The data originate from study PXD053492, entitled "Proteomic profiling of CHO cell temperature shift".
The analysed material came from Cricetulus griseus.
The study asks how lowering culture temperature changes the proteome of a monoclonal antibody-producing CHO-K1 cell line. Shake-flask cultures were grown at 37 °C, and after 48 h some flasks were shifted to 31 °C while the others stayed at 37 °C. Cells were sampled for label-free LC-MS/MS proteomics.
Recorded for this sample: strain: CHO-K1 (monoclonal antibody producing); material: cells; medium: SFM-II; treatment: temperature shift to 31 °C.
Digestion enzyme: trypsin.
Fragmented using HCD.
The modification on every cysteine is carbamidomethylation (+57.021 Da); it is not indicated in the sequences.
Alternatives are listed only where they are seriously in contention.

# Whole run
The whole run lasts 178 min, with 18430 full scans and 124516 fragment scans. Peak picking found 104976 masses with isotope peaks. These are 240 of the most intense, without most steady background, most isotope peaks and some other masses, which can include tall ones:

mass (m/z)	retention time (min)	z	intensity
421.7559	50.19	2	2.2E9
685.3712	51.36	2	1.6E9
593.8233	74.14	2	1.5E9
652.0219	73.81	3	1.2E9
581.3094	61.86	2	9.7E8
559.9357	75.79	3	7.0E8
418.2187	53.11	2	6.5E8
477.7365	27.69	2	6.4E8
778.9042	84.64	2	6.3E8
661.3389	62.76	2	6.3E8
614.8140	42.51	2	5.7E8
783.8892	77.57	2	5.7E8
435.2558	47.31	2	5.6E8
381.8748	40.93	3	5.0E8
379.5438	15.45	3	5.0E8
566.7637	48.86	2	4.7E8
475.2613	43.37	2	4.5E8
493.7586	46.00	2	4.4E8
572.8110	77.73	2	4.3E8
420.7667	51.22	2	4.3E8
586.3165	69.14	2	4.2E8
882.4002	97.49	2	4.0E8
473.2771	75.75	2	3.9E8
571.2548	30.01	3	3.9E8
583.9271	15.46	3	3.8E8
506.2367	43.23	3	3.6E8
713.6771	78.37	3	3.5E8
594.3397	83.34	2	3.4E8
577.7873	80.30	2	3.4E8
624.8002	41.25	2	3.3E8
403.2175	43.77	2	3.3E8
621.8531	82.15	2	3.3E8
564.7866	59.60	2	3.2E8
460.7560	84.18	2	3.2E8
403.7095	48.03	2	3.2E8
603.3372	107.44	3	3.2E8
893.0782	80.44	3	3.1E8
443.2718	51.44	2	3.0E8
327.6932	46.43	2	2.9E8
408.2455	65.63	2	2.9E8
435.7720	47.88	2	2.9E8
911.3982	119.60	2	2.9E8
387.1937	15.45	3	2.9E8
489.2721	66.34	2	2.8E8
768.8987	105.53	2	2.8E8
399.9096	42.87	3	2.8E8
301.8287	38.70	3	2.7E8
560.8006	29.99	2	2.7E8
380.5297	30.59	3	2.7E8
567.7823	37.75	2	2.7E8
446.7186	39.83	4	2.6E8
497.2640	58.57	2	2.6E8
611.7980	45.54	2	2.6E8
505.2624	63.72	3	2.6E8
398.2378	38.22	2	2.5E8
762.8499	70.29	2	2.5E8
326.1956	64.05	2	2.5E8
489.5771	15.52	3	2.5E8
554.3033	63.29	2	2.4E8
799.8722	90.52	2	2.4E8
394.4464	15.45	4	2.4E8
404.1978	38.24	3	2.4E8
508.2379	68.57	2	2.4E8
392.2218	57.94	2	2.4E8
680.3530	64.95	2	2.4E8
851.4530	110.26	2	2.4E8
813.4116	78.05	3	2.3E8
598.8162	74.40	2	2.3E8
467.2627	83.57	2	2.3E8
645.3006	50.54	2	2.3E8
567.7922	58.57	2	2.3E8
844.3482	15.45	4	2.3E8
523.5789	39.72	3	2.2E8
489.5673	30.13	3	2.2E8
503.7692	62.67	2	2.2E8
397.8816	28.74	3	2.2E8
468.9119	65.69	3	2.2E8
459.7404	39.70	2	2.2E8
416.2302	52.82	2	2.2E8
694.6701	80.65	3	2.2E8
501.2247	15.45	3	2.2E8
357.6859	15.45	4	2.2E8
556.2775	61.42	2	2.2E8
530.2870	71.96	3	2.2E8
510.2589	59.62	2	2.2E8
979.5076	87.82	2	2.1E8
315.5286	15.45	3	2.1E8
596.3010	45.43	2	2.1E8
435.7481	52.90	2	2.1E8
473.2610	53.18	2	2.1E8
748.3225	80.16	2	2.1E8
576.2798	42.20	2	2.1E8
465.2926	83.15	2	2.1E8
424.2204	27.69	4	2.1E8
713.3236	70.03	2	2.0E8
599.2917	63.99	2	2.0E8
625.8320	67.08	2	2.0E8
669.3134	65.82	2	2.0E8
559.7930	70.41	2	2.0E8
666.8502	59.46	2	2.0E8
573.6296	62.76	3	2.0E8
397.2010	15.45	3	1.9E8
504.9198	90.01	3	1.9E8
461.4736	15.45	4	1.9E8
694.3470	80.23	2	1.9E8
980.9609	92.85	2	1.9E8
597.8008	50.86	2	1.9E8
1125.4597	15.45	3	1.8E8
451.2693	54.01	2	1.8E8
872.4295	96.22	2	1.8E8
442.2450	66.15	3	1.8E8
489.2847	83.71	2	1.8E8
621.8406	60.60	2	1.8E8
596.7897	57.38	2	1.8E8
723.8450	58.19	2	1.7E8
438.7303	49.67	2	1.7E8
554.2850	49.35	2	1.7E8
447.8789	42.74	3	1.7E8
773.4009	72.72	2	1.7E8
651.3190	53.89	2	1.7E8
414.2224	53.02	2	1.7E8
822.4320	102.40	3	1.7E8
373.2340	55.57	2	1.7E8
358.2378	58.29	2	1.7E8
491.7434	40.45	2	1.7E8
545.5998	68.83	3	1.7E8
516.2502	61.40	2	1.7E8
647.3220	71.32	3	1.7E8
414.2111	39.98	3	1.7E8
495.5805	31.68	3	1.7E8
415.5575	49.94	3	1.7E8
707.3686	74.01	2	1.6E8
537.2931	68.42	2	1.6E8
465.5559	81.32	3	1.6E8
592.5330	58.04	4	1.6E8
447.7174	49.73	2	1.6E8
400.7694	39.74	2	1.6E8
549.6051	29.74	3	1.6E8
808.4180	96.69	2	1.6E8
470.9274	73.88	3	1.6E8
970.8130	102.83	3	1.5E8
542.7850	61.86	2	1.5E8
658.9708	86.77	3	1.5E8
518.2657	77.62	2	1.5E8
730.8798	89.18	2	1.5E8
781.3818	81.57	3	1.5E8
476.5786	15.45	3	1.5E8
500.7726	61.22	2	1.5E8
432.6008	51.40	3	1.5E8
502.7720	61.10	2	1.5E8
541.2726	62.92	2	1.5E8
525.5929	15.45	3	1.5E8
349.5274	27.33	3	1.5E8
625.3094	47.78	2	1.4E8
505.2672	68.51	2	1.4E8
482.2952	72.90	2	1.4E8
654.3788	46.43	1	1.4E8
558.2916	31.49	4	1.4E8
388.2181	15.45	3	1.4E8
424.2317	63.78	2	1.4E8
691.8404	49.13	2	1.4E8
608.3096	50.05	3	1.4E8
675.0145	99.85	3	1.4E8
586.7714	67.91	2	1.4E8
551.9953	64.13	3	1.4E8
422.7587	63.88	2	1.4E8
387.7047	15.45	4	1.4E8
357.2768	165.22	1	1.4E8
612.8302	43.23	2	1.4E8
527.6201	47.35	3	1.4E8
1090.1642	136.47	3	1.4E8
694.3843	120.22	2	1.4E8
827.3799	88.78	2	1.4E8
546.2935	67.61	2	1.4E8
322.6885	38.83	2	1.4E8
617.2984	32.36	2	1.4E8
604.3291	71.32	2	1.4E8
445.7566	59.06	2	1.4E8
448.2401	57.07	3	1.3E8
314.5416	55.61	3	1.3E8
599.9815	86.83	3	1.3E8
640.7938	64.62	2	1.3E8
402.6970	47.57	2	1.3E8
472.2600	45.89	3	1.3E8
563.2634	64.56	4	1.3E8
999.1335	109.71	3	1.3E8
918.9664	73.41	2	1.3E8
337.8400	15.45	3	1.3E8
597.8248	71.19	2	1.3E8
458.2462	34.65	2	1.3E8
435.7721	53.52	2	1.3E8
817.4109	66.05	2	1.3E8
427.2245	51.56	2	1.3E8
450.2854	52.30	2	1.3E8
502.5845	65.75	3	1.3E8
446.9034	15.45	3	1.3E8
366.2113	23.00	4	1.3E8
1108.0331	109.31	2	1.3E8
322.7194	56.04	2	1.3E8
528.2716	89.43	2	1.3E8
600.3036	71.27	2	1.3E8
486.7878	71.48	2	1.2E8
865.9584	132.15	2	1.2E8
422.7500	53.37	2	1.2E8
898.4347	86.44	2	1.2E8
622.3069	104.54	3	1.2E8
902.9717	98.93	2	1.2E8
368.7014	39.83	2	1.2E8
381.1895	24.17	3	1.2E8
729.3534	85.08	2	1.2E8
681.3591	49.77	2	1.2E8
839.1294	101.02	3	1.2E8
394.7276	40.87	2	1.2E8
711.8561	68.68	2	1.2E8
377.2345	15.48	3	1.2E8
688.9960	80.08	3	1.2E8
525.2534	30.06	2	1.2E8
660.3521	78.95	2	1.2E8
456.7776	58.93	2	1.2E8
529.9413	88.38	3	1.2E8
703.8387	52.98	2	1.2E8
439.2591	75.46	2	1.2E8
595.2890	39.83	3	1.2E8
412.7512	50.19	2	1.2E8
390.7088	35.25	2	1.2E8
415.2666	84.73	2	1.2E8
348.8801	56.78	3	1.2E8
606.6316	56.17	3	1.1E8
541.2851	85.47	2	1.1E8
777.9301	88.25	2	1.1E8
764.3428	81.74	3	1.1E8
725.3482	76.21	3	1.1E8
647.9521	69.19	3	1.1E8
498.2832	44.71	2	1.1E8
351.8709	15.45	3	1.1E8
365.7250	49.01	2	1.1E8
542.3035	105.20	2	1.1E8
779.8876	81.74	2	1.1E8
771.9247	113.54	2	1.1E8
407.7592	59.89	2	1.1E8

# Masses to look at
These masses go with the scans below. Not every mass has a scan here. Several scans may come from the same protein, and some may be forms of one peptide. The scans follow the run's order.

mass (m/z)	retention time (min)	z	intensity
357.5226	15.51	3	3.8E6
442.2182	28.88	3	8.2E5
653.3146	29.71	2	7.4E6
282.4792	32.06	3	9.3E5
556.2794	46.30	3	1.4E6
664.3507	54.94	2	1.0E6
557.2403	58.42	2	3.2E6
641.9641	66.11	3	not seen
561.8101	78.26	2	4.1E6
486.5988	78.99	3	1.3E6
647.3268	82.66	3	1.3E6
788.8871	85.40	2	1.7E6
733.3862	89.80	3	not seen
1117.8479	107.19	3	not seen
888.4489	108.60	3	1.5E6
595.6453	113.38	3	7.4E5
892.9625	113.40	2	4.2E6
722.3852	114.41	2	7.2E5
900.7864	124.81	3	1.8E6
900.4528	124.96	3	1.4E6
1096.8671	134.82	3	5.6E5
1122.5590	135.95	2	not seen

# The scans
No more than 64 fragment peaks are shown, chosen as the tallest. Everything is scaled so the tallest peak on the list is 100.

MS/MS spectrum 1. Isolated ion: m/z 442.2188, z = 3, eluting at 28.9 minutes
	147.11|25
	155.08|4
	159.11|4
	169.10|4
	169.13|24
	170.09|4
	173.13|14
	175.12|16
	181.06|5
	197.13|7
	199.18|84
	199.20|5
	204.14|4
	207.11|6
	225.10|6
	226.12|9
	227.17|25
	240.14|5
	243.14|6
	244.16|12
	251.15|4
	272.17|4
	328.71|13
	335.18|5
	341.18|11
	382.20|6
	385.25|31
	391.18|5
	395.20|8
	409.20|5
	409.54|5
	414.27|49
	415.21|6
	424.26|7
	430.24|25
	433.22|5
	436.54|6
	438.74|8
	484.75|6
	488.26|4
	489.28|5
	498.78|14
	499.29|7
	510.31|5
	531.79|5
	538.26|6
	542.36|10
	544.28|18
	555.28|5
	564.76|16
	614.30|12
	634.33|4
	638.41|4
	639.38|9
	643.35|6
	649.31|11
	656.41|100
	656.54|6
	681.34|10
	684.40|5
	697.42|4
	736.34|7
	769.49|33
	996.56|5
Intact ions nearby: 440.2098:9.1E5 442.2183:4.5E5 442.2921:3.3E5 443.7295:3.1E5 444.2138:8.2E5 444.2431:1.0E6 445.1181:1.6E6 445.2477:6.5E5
Leading candidate: PVCSSIHNPTGR
Est. probability: 99%
Could also be: -
Source protein: Protein arginine N-methyltransferase 5 (Prmt5, A0A8C2M5Z9)
Assigned peaks:
175.12: y1
430.24: y4
544.28: y5
681.34: y6
341.18: y6^2+
484.75: y9^2+
564.76: y10^2+
614.30: y11^2+
197.13: b2
391.18: b7^2+
207.11: y4-NH3^2+
538.26: b10-H2O^2+
169.13: a2
436.54: parent-NH3^3+

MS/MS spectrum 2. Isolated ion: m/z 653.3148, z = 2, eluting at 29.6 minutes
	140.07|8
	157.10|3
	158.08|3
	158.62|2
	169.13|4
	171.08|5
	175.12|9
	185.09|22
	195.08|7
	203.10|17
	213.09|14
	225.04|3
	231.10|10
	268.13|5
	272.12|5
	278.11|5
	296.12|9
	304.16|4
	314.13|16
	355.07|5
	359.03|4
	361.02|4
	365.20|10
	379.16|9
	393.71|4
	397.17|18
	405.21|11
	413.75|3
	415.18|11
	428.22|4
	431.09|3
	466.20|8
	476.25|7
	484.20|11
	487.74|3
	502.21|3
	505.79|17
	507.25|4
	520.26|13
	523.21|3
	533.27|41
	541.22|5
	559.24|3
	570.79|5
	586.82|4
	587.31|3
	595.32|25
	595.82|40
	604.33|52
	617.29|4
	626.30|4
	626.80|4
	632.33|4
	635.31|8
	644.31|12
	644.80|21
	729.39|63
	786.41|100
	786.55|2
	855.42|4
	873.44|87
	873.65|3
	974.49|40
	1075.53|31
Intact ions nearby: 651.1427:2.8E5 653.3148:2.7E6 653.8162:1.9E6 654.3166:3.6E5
Leading candidate: ETTTSGPVGATER
Est. probability: 99%
Could also be: -
Source protein: tRNA (cytosine(34)-C(5))-methyltransferase (Nsun2, A0A8C2LF44)
Assigned peaks:
175.12: y1
304.16: y2
405.21: y3
476.25: y4
533.27: y5
632.33: y6
729.39: y7
365.20: y7^2+
786.41: y8
393.71: y8^2+
873.44: y9
974.49: y10
487.74: y10^2+
1075.53: y11
231.10: b2
428.22: y9-H2O^2+
213.09: b2-H2O
314.13: b3-H2O
415.18: b4-H2O
502.21: b5-H2O
559.24: b6-H2O
203.10: a2
644.31: parent-H2O^2+
644.80: parent-NH3^2+
157.10: int VG

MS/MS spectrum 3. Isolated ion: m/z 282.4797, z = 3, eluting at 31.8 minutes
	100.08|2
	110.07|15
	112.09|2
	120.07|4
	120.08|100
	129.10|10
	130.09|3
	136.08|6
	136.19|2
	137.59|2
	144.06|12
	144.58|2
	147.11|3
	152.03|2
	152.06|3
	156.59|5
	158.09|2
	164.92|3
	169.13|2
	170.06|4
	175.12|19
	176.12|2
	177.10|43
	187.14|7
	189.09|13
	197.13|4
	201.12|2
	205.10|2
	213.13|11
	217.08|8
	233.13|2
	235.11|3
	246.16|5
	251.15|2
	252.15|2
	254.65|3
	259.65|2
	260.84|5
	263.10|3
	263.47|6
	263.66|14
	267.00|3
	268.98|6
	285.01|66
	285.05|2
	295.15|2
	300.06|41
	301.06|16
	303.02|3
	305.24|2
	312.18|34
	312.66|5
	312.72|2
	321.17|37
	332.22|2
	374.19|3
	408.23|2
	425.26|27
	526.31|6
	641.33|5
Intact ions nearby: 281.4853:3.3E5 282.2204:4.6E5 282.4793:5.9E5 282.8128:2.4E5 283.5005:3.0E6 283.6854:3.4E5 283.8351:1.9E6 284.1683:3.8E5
Leading candidate: GFDTLHR
Est. probability: 98%
Could also be: -
Source protein: 26S proteasome regulatory subunit 10B (Psmc6, A0A9J7J8R2)
Assigned peaks:
175.12: y1
312.18: y2
156.59: y2^2+
425.26: y3
213.13: y3^2+
526.31: y4
263.66: y4^2+
641.33: y5
321.17: y5^2+
263.47: y6^3+
205.10: b2
158.09: y1-NH3
295.15: y2-NH3
408.23: y3-NH3
254.65: y4-H2O^2+
312.66: y5-NH3^2+
177.10: a2
189.09: int DT-CO
217.08: int DT
235.11: int FD-CO
251.15: int LH
263.10: int FD
110.07: Imm-H
112.09: Imm-R-NH3
120.08: Imm-F
176.12: y1 isotope

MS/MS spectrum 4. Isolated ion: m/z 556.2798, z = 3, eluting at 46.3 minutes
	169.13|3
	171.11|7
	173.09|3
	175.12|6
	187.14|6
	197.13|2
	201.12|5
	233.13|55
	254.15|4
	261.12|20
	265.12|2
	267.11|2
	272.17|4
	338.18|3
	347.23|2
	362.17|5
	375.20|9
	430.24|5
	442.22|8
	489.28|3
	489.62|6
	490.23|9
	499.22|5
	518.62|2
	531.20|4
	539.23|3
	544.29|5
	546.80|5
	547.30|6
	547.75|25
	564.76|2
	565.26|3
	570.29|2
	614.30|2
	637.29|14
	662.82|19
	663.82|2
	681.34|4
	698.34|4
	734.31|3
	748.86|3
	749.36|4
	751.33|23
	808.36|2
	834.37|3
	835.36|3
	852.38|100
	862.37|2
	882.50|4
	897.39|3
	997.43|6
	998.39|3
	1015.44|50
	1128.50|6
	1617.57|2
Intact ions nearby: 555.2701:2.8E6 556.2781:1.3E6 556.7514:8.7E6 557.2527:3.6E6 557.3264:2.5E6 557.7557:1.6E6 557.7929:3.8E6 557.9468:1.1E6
Relative to scan 1, the neutral mass is about 342.18 Da heavier. Recurring here: scan 1's y1, y4, y5, y6, y10^2+ and y11^2+.
Leading candidate: AVTAPVCSSIHNPTGR
Est. probability: 90%
Could also be: -
Source protein: Protein arginine N-methyltransferase 5 (Prmt5, A0A8C2M5Z9)
Assigned peaks:
175.12: y1
430.24: y4
544.29: y5
681.34: y6
564.76: y10^2+
614.30: y11^2+
662.82: y12^2+
698.34: y13^2+
748.86: y14^2+
171.11: b2
254.15: b3-H2O
749.36: y14^2+ isotope

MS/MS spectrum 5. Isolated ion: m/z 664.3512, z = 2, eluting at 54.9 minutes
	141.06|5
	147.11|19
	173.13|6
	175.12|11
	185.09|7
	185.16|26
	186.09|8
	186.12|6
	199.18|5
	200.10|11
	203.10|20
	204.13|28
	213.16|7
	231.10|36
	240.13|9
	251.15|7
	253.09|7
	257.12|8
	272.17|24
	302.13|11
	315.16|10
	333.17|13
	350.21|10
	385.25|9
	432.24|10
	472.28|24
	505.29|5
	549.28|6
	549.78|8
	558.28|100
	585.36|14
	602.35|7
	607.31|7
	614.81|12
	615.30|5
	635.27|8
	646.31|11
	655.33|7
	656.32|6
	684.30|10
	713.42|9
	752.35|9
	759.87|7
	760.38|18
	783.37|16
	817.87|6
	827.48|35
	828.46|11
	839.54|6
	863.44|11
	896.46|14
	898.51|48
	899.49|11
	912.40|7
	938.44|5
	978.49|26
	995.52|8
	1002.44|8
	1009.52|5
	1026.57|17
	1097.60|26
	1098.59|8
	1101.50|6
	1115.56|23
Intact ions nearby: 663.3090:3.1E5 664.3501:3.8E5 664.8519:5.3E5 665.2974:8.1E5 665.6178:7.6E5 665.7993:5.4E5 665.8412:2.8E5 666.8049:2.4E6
Leading candidate: TEAQANQISLPR
Est. probability: 99%
Could also be: -
Source protein: COMM domain-containing protein 9 (Commd9, A0A9J7G7B9)
Assigned peaks:
175.12: y1
272.17: y2
385.25: y3
472.28: y4
585.36: y5
713.42: y6
827.48: y7
898.51: y8
1026.57: y9
1097.60: y10
231.10: b2
302.13: b3
1009.52: y9-NH3
203.10: a2
655.33: parent-H2O^2+

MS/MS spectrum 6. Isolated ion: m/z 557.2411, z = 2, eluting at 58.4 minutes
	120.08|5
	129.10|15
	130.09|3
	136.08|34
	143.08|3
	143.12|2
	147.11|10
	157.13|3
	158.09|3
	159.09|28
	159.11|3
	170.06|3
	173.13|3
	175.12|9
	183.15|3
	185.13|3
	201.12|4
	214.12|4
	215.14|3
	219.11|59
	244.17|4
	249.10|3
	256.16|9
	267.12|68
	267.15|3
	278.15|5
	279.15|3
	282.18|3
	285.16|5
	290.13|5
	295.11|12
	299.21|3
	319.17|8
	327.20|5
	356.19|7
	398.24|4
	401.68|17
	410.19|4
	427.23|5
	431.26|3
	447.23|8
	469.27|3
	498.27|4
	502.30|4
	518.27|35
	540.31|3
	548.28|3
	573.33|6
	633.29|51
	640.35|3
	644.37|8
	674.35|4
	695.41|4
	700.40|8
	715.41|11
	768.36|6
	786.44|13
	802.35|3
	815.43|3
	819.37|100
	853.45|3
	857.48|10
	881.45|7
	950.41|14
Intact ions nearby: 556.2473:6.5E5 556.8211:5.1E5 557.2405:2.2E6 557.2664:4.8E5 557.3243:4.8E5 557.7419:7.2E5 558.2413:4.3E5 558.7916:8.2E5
Leading candidate: YMWDAQSGR
Est. probability: 99%
Could also be: -
Source protein: Ribosome assembly factor mrt4 (Mrto4, A0A8C2QDM1)
Assigned peaks:
175.12: y1
319.17: y3
447.23: y4
518.27: y5
633.29: y6
819.37: y7
410.19: y7^2+
950.41: y8
295.11: b2
158.09: y1-NH3
802.35: y7-NH3
401.68: y7-NH3^2+
267.12: a2
136.08: Imm-Y
159.09: Imm-W
Likely also present: AAIAAAAAAAAAAK (2+), giving b2 143.08, y1 147.11, b3 256.16, b4 327.20, b5 398.24, b6 469.27, y6 502.30, b7 540.31, y7 573.33, y8 644.37, y9 715.41, y10 786.44, y11 857.48

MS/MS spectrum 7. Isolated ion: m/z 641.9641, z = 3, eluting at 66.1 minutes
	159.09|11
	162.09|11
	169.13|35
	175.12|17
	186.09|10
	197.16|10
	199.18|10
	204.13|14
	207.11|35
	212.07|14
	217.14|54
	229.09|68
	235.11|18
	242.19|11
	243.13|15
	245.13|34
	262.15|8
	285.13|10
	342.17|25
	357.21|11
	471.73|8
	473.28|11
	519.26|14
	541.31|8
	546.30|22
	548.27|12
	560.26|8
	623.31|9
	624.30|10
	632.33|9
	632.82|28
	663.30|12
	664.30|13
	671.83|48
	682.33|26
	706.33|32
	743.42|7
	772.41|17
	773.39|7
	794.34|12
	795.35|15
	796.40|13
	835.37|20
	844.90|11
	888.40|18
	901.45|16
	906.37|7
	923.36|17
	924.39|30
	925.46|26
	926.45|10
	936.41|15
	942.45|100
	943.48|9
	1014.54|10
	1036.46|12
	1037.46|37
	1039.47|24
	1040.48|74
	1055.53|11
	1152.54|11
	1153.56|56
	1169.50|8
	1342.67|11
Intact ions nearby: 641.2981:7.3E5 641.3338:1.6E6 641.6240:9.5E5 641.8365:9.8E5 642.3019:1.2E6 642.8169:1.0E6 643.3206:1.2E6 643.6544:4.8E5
Leading candidate: FHQFLVSETECGNISR
Est. probability: 90%
Could also be: -
Source protein: tRNA (cytosine(34)-C(5))-methyltransferase (Nsun2, A0A8C2LF44)
Assigned peaks:
175.12: y1
262.15: y2
546.30: y5
706.33: y6
835.37: y7
936.41: y8
285.13: b2
560.26: b4
772.41: b6
Likely also present: LMIEMDGTENK (2+), giving b2 245.13, y5 548.27, y6 663.30, y7 794.34, y9 1036.46

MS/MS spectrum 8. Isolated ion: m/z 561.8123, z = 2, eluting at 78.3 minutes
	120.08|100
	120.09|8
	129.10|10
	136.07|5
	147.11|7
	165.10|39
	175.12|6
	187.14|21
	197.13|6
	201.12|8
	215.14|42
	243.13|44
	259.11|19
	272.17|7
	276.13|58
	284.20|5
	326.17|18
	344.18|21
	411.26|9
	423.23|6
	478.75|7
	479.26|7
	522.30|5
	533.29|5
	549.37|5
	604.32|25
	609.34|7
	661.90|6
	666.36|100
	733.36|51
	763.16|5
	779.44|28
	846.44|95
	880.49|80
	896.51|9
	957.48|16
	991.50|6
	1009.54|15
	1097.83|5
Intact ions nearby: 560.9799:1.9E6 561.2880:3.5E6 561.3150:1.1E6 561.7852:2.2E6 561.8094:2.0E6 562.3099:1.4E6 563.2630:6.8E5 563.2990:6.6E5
Leading candidate: LETIGSVFTR
Est. probability: 99%
Could also be: -
Source protein: Small ribosomal subunit protein mS23 (Mrps23, G3H1E0)
Assigned peaks:
175.12: y1
423.23: y3
522.30: y4
609.34: y5
666.36: y6
779.44: y7
880.49: y8
1009.54: y9
243.13: b2
344.18: b3
326.17: b3-H2O
215.14: a2
120.08: Imm-F

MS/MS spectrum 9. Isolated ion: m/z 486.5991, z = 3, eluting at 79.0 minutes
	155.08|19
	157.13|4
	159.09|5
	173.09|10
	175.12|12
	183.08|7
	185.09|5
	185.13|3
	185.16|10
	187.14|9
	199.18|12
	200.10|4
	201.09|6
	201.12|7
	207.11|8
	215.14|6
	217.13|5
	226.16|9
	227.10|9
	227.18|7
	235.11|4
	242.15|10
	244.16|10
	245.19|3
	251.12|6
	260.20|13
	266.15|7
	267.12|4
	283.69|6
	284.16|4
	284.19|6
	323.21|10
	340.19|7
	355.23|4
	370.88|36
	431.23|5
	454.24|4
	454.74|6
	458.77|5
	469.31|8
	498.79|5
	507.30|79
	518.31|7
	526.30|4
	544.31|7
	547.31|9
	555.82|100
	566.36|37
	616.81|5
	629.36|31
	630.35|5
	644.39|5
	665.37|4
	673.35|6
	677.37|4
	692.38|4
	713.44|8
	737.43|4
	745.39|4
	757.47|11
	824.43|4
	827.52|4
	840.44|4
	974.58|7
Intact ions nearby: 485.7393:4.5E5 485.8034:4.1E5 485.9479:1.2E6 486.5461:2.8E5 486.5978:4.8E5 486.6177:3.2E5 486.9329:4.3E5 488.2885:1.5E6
Leading candidate: EAFPPLREPVFR
Est. probability: 99%
Could also be: -
Source protein: Small ribosomal subunit protein mS23 (Mrps23, G3H1E0)
Assigned peaks:
175.12: y1
518.31: y4
458.77: y7^2+
507.30: y8^2+
555.82: y9^2+
370.88: y9^3+
629.36: y10^2+
201.09: b2
498.79: y8-NH3^2+
547.31: y9-NH3^2+
183.08: b2-H2O
173.09: a2
227.10: int EP

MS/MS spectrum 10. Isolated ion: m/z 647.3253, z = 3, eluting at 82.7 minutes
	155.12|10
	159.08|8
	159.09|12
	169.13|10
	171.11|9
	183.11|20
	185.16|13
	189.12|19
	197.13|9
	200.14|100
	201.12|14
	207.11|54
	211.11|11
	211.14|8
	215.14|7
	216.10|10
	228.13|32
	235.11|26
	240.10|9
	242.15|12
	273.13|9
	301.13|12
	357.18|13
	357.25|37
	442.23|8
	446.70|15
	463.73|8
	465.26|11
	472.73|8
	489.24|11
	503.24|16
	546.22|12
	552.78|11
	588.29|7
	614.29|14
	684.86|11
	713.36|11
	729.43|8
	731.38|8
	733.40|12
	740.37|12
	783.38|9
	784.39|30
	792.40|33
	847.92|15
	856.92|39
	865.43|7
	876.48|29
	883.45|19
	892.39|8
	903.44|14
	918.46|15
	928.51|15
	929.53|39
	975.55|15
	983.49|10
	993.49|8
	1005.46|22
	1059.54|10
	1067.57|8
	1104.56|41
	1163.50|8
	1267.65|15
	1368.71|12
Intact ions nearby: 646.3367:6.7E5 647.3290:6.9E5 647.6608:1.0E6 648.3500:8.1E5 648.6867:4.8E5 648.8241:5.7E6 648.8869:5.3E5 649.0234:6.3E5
Leading candidate: NLESQTYEVFEKDPIK
Est. probability: 99%
Could also be: -
Source protein: Protein arginine N-methyltransferase 5 (Prmt5, A0A8C2M5Z9)
Assigned peaks:
357.25: y3
729.43: y6
876.48: y7
975.55: y8
1267.65: y10
1368.71: y11
684.86: y11^2+
792.40: y13^2+
856.92: y14^2+
228.13: b2
357.18: b3
740.37: y12-NH3^2+
847.92: y14-H2O^2+
211.11: b2-NH3
200.14: a2

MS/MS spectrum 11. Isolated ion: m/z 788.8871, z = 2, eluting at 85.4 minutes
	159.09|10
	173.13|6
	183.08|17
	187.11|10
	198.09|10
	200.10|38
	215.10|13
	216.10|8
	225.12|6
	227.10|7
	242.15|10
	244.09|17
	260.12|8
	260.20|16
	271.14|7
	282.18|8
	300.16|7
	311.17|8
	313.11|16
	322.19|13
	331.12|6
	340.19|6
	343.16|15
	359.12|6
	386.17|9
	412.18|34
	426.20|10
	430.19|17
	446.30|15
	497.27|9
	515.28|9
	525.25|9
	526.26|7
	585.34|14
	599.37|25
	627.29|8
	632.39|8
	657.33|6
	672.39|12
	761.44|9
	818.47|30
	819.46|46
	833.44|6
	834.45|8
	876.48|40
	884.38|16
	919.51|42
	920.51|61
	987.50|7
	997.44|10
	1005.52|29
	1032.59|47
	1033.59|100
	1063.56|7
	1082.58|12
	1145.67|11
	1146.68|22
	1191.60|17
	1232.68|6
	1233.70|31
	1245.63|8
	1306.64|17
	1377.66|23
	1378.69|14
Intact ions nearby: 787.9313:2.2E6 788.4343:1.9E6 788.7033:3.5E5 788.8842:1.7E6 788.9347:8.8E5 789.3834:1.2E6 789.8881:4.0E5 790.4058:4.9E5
Leading candidate: AQADWEGGYPEIIK
Est. probability: 99%
Could also be: -
Source protein: tRNA (cytosine(34)-C(5))-methyltransferase (Nsun2, A0A8C2LF44)
Assigned peaks:
260.20: y2
599.37: y5
819.46: y7
876.48: y8
1005.52: y9
1191.60: y10
1306.64: y11
1377.66: y12
200.10: b2
271.14: b3
386.17: b4
987.50: y9-H2O
183.08: b2-NH3
244.09: int EGG
340.19: int PEI
159.09: Imm-W
Likely also present: VDQSILTGESVSVIK (2+), giving b2 215.10, b3 343.16, b4 430.19, y4 446.30, y6 632.39, y7 761.44, y9 919.51, y10 1032.59, y11 1145.67

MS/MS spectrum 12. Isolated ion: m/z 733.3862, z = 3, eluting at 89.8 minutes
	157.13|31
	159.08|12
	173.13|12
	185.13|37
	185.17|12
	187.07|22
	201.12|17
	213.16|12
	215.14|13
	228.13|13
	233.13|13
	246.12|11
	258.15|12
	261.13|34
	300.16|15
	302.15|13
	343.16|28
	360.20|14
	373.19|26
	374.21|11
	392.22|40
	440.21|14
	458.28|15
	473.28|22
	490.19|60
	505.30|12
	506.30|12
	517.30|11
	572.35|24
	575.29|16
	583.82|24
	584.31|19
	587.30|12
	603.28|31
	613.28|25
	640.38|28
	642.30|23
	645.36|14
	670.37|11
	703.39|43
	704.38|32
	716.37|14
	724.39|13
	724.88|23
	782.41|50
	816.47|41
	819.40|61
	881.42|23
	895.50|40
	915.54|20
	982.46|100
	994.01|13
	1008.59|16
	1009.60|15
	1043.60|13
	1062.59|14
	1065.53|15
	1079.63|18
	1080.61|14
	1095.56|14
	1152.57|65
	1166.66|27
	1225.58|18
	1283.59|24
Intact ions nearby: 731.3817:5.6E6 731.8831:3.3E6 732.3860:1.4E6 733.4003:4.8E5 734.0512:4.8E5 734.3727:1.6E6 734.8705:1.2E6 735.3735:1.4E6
Leading candidate: VPEEEKETNVQVLMVLGAGR
Est. probability: 90%
Could also be: -
Source protein: Protein arginine N-methyltransferase 5 (Prmt5, A0A8C2M5Z9)
Assigned peaks:
360.20: y4
473.28: y5
572.35: y6
703.39: y7
816.47: y8
915.54: y9
1043.60: y10
1283.59: b11
642.30: b11^2+
670.37: y13-H2O^2+

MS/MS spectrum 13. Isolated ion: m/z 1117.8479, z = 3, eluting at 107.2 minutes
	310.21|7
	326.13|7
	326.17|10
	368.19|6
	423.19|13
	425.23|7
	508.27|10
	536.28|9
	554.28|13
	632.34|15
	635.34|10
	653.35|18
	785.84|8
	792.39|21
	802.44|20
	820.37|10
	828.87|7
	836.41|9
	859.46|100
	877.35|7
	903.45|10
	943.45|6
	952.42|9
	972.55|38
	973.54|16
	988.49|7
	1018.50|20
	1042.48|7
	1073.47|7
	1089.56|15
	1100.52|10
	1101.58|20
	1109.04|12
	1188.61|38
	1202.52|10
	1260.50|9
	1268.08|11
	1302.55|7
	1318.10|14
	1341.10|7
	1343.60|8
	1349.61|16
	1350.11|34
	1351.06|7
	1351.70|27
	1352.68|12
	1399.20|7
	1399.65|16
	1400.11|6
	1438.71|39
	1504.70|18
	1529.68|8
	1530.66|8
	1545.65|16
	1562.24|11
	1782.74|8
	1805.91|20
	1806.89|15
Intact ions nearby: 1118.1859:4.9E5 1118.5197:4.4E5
Leading candidate: EVDPLVYNM[Oxidation]SHEDPGNVSYSEIGGLSEQIR at M+1
Est. probability: 55%
Could also be: EVDPLVYNM[Oxidation]SHEDPGN[Deamidated]VSYSEIGGLSEQIR (prob. 20%); EVDPLVYN[Deamidated]M[Oxidation]SHEDPGNVSYSEIGGLSEQIR (prob. 5%)
Source protein: 26S proteasome regulatory subunit 10B (Psmc6, A0A9J7J8R2)
Assigned peaks, assuming the first:
632.34: y5
802.44: y7
859.46: y8
972.55: y9
1101.58: y10
1188.61: y11
1351.70: y12
1438.71: y13
1805.91: y17
903.45: y17^2+
1268.08: y23^2+
1349.61: y24^2+
554.28: b5
653.35: b6
1545.65: b13
1341.10: y24-NH3^2+
326.13: b3-H2O
423.19: b4-H2O
536.28: b5-H2O
635.34: b6-H2O
1100.52: b10-CH4SO
1073.47: b19-NH3^2+
310.21: int PLV
326.17: int DPL
368.19: int PGNV
1350.11: y24^2+ isotope

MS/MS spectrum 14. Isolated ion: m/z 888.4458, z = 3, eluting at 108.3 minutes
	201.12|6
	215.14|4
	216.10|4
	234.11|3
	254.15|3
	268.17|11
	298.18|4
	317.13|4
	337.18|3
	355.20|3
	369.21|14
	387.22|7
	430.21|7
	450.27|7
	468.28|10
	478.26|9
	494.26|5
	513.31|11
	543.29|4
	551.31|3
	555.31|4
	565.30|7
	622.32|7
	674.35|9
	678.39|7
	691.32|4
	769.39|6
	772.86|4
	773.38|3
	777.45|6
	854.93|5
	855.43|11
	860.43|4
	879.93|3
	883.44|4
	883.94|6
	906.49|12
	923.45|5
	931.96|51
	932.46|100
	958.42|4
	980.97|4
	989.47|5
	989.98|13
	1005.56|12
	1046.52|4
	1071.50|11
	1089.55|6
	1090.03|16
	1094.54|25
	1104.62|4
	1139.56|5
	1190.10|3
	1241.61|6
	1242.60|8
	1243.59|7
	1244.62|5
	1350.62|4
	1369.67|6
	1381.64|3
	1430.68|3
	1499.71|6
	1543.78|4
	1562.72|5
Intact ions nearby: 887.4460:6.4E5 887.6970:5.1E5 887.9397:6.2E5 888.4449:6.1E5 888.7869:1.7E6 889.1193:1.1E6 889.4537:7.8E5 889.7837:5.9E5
Leading candidate: ATLTVSLDPGPLEQFPHSMEPQLR
Est. probability: 90%
Could also be: -
Source protein: Ribosome assembly factor mrt4 (Mrto4, A0A8C2QDM1)
Assigned peaks:
513.31: y4
860.43: y7
1094.54: y9
1241.61: y10
1369.67: y11
854.93: y14^2+
883.44: y15^2+
931.96: y16^2+
989.47: y17^2+
387.22: b4
923.45: y16-NH3^2+
980.97: y17-NH3^2+
268.17: b3-H2O
369.21: b4-H2O
468.28: b5-H2O
555.31: b6-H2O
494.26: int PGPLE
622.32: int PGPLEQ
883.94: y15^2+ isotope
932.46: y16^2+ isotope

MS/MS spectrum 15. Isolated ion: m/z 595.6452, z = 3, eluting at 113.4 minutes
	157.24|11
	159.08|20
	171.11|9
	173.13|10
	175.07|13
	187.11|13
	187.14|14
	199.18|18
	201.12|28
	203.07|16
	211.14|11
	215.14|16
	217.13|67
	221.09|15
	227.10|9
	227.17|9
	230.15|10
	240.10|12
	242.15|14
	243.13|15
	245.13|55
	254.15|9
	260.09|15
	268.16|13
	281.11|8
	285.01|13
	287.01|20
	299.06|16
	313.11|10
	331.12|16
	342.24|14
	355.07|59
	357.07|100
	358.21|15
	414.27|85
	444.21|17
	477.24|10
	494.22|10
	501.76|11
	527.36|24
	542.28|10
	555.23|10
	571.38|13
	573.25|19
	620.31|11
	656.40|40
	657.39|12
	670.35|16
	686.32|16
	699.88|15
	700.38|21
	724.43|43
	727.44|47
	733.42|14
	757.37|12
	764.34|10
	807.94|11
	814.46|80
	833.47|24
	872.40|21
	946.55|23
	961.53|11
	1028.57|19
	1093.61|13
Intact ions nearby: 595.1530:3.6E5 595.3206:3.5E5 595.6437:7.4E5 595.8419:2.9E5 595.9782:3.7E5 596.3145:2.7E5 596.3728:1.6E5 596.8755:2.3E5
Leading candidate: SDGALELADVSAELPGLK
Est. probability: 99%
Could also be: -
Source protein: tRNA (cytosine(34)-C(5))-methyltransferase (Nsun2, A0A8C2LF44)
Assigned peaks:
414.27: y4
527.36: y5
656.40: y6
727.44: y7
814.46: y8
1028.57: y10
203.07: b2
260.09: b3
331.12: b4
444.21: b5
573.25: b6
757.37: b8
872.40: b9
313.11: b4-H2O
555.23: b6-H2O
175.07: a2
242.15: int GAL
268.16: int LPG

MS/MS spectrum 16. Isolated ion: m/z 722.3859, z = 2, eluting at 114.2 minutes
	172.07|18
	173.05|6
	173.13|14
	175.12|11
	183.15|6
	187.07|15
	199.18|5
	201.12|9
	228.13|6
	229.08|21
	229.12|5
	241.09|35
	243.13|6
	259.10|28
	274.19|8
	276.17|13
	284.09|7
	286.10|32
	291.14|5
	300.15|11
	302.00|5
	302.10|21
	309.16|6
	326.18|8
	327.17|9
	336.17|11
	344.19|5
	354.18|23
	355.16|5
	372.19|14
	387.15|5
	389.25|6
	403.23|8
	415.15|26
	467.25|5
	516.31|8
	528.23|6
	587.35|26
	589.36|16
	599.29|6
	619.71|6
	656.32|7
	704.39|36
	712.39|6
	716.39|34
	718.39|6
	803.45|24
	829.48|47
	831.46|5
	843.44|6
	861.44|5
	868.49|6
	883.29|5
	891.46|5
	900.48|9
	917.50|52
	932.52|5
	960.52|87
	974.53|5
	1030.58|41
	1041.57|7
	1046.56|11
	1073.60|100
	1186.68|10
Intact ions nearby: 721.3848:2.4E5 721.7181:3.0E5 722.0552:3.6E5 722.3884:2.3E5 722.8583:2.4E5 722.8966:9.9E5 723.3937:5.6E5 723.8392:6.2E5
Leading candidate: LEQLSEEVLEVR
Est. probability: 99%
Could also be: -
Source protein: Ankyrin repeat domain 35 (Ankrd35, G3H2S2)
Assigned peaks:
175.12: y1
274.19: y2
403.23: y3
516.31: y4
960.52: y8
1073.60: y9
243.13: b2
1041.57: b9
467.25: b4-NH3
Likely also present: GNSIIMLEALERV (2+), giving b2 172.07, b3 259.10, b4 372.19, y5 587.35, y6 716.39, y7 829.48

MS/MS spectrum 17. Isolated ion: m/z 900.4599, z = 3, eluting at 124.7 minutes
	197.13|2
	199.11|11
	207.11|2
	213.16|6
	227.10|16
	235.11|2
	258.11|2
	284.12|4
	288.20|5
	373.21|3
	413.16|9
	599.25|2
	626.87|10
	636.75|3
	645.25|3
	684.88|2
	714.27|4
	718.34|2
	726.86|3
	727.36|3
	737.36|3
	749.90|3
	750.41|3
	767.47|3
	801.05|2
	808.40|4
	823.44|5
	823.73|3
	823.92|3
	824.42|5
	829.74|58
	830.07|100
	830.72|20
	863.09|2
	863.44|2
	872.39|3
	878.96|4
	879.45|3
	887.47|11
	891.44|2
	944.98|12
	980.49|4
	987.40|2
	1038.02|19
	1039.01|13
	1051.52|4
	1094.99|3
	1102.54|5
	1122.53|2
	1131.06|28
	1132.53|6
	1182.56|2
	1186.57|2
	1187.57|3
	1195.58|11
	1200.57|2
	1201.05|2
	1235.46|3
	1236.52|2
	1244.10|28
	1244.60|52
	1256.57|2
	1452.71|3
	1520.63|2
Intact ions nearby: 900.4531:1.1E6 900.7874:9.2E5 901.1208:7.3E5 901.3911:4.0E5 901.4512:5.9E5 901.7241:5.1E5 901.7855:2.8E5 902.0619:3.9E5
Leading candidate: IVPEGEWDQFMDSLREPLPATLR
Est. probability: 90%
Could also be: -
Source protein: tRNA (cytosine(34)-C(5))-methyltransferase (Nsun2, A0A8C2LF44)
Assigned peaks:
288.20: y2
767.47: y7
626.87: y11^2+
749.90: y13^2+
823.44: y14^2+
887.47: y15^2+
944.98: y16^2+
1038.02: y17^2+
1102.54: y18^2+
1131.06: y19^2+
1195.58: y20^2+
1244.10: y21^2+
213.16: b2
878.96: y15-NH3^2+
1122.53: y19-NH3^2+
1186.57: y20-H2O^2+
284.12: int PEG
413.16: int PEGE
714.27: int PEGEWD
750.41: y13^2+ isotope
1244.60: y21^2+ isotope

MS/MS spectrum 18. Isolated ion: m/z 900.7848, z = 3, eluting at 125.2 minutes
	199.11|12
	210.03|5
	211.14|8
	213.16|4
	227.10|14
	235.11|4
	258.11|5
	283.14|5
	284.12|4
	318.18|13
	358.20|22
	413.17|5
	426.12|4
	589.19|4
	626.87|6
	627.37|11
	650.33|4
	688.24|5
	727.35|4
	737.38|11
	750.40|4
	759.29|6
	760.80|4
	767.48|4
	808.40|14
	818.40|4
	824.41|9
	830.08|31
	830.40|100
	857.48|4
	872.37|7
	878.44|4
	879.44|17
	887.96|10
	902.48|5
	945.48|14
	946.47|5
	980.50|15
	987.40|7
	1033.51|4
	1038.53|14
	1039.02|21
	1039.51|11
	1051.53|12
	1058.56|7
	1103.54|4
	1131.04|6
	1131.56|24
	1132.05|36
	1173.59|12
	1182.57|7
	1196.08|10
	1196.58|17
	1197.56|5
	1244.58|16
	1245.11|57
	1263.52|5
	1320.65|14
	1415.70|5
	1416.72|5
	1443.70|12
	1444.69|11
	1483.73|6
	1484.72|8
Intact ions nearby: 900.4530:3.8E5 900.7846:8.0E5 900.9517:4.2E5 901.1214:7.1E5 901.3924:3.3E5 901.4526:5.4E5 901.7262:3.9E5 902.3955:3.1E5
Leading candidate: no confident match

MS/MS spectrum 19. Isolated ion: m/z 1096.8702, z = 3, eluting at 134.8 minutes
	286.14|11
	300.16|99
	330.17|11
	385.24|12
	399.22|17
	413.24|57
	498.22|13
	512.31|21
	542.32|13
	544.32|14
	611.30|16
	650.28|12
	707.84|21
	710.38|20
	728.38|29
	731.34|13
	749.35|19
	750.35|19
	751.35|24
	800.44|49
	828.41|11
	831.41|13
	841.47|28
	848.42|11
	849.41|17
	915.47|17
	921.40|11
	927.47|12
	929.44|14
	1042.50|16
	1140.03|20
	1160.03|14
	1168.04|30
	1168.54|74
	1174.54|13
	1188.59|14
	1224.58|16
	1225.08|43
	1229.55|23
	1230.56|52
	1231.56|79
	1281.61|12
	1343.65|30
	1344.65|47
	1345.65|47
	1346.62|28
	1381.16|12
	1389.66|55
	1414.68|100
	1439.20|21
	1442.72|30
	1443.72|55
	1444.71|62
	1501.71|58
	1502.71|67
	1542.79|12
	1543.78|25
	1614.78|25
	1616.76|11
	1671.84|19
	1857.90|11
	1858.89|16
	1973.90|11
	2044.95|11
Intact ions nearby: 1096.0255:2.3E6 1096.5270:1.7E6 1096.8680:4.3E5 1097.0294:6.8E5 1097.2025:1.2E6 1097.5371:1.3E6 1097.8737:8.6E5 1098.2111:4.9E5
Leading candidate: ADIIVSELLGSFADNELSPECLDGAQHFLK
Est. probability: 99%
Could also be: -
Source protein: Protein arginine N-methyltransferase 5 (Prmt5, A0A8C2M5Z9)
Assigned peaks:
544.32: y4
800.44: y7
915.47: y8
1188.59: y10
1414.68: y12
707.84: y12^2+
1501.71: y13
751.35: y13^2+
1614.78: y14
1857.90: y16
929.44: y16^2+
1168.04: y21^2+
1224.58: y22^2+
1345.65: y24^2+
300.16: b3
413.24: b4
512.31: b5
728.38: b7
841.47: b8
1542.79: y28-H2O^2+
710.38: b7-H2O
385.24: a4
286.14: int LDG
330.17: int SEL
1168.54: y21^2+ isotope
1225.08: y22^2+ isotope
1502.71: y13 isotope
1858.89: y16 isotope

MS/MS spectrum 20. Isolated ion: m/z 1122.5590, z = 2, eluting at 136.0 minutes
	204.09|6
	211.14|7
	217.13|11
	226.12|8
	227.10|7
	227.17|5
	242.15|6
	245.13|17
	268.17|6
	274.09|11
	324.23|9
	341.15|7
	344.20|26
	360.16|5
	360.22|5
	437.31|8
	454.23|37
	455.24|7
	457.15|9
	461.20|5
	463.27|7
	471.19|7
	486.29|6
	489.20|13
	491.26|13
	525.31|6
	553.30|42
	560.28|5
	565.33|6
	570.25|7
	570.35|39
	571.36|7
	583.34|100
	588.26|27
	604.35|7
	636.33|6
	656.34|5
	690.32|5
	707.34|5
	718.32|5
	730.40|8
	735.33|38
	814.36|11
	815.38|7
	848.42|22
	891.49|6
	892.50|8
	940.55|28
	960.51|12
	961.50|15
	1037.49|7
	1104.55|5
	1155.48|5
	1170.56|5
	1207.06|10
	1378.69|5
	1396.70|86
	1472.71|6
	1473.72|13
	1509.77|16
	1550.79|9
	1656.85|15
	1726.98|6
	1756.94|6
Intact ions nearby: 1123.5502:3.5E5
Leading candidate: EDPFVFIPEDDPLFPPIEK
Est. probability: 90%
Could also be: -
Source protein: tRNA (cytosine(34)-C(5))-methyltransferase (Nsun2, A0A8C2LF44)
Assigned peaks:
486.29: y4
583.34: y5
730.40: y6
940.55: y8
1396.70: y12
1509.77: y13
1656.85: y14
489.20: b4
588.26: b5
735.33: b6
848.42: b7
565.33: y5-H2O
1378.69: y12-H2O
471.19: b4-H2O
570.25: b5-H2O
461.20: a4
707.34: a6
211.14: int IP
217.13: int PF-CO
227.10: int PE
245.13: int PF
344.20: int PFV
360.16: int DPF
457.15: int PEDD
491.26: int PFVF
604.35: int PFVFI

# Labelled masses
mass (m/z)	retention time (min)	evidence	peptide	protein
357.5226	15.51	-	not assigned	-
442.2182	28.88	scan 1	PVCSSIHNPTGR	Prmt5
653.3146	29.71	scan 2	ETTTSGPVGATER	Nsun2
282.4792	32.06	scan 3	GFDTLHR	Psmc6
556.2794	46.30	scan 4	AVTAPVCSSIHNPTGR	Prmt5
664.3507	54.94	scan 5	TEAQANQISLPR	Commd9
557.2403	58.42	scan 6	YMWDAQSGR	Mrto4
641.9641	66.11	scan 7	FHQFLVSETECGNISR	Nsun2
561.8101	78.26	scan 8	LETIGSVFTR	Mrps23
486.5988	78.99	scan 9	EAFPPLREPVFR	Mrps23
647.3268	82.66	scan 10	NLESQTYEVFEKDPIK	Prmt5
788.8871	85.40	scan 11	AQADWEGGYPEIIK	Nsun2
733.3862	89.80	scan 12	VPEEEKETNVQVLMVLGAGR	Prmt5
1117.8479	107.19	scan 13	EVDPLVYNM[Oxidation]SHEDPGNVSYSEIGGLSEQIR at M+1 (modification uncertain)	Psmc6
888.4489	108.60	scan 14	ATLTVSLDPGPLEQFPHSMEPQLR	Mrto4
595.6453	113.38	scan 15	SDGALELADVSAELPGLK	Nsun2
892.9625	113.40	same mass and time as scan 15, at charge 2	SDGALELADVSAELPGLK	Nsun2
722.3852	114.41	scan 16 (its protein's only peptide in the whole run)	LEQLSEEVLEVR	Ankrd35 (rests on one peptide)
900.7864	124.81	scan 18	not assigned	-
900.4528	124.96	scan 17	IVPEGEWDQFMDSLREPLPATLR	Nsun2
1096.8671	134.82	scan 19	ADIIVSELLGSFADNELSPECLDGAQHFLK	Prmt5
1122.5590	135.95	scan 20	EDPFVFIPEDDPLFPPIEK	Nsun2

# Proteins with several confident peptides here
- Scans 1, 4, 10, 12 and 19: 5 peptides of Protein arginine N-methyltransferase 5 (Prmt5, A0A8C2M5Z9). These scans cover residues 318-333, 349-368, 429-458 and 616-631 of its 637 residues.
- Scans 2, 7, 11, 15, 17 and 20: 6 peptides of tRNA (cytosine(34)-C(5))-methyltransferase (Nsun2, A0A8C2LF44). These scans cover residues 28-41, 55-77, 143-158, 337-354, 449-461 and 513-531 of its 754 residues.
- Scans 3 and 13: 2 peptides of 26S proteasome regulatory subunit 10B (Psmc6, A0A9J7J8R2). These scans cover residues 128-157 and 280-286 of its 403 residues.
- Scans 6 and 14: 2 peptides of Ribosome assembly factor mrt4 (Mrto4, A0A8C2QDM1). These scans cover residues 132-155 and 207-215 of its 240 residues.
- Scans 8 and 9: 2 peptides of Small ribosomal subunit protein mS23 (Mrps23, G3H1E0). These scans cover residues 6-15 and 36-47 of its 182 residues.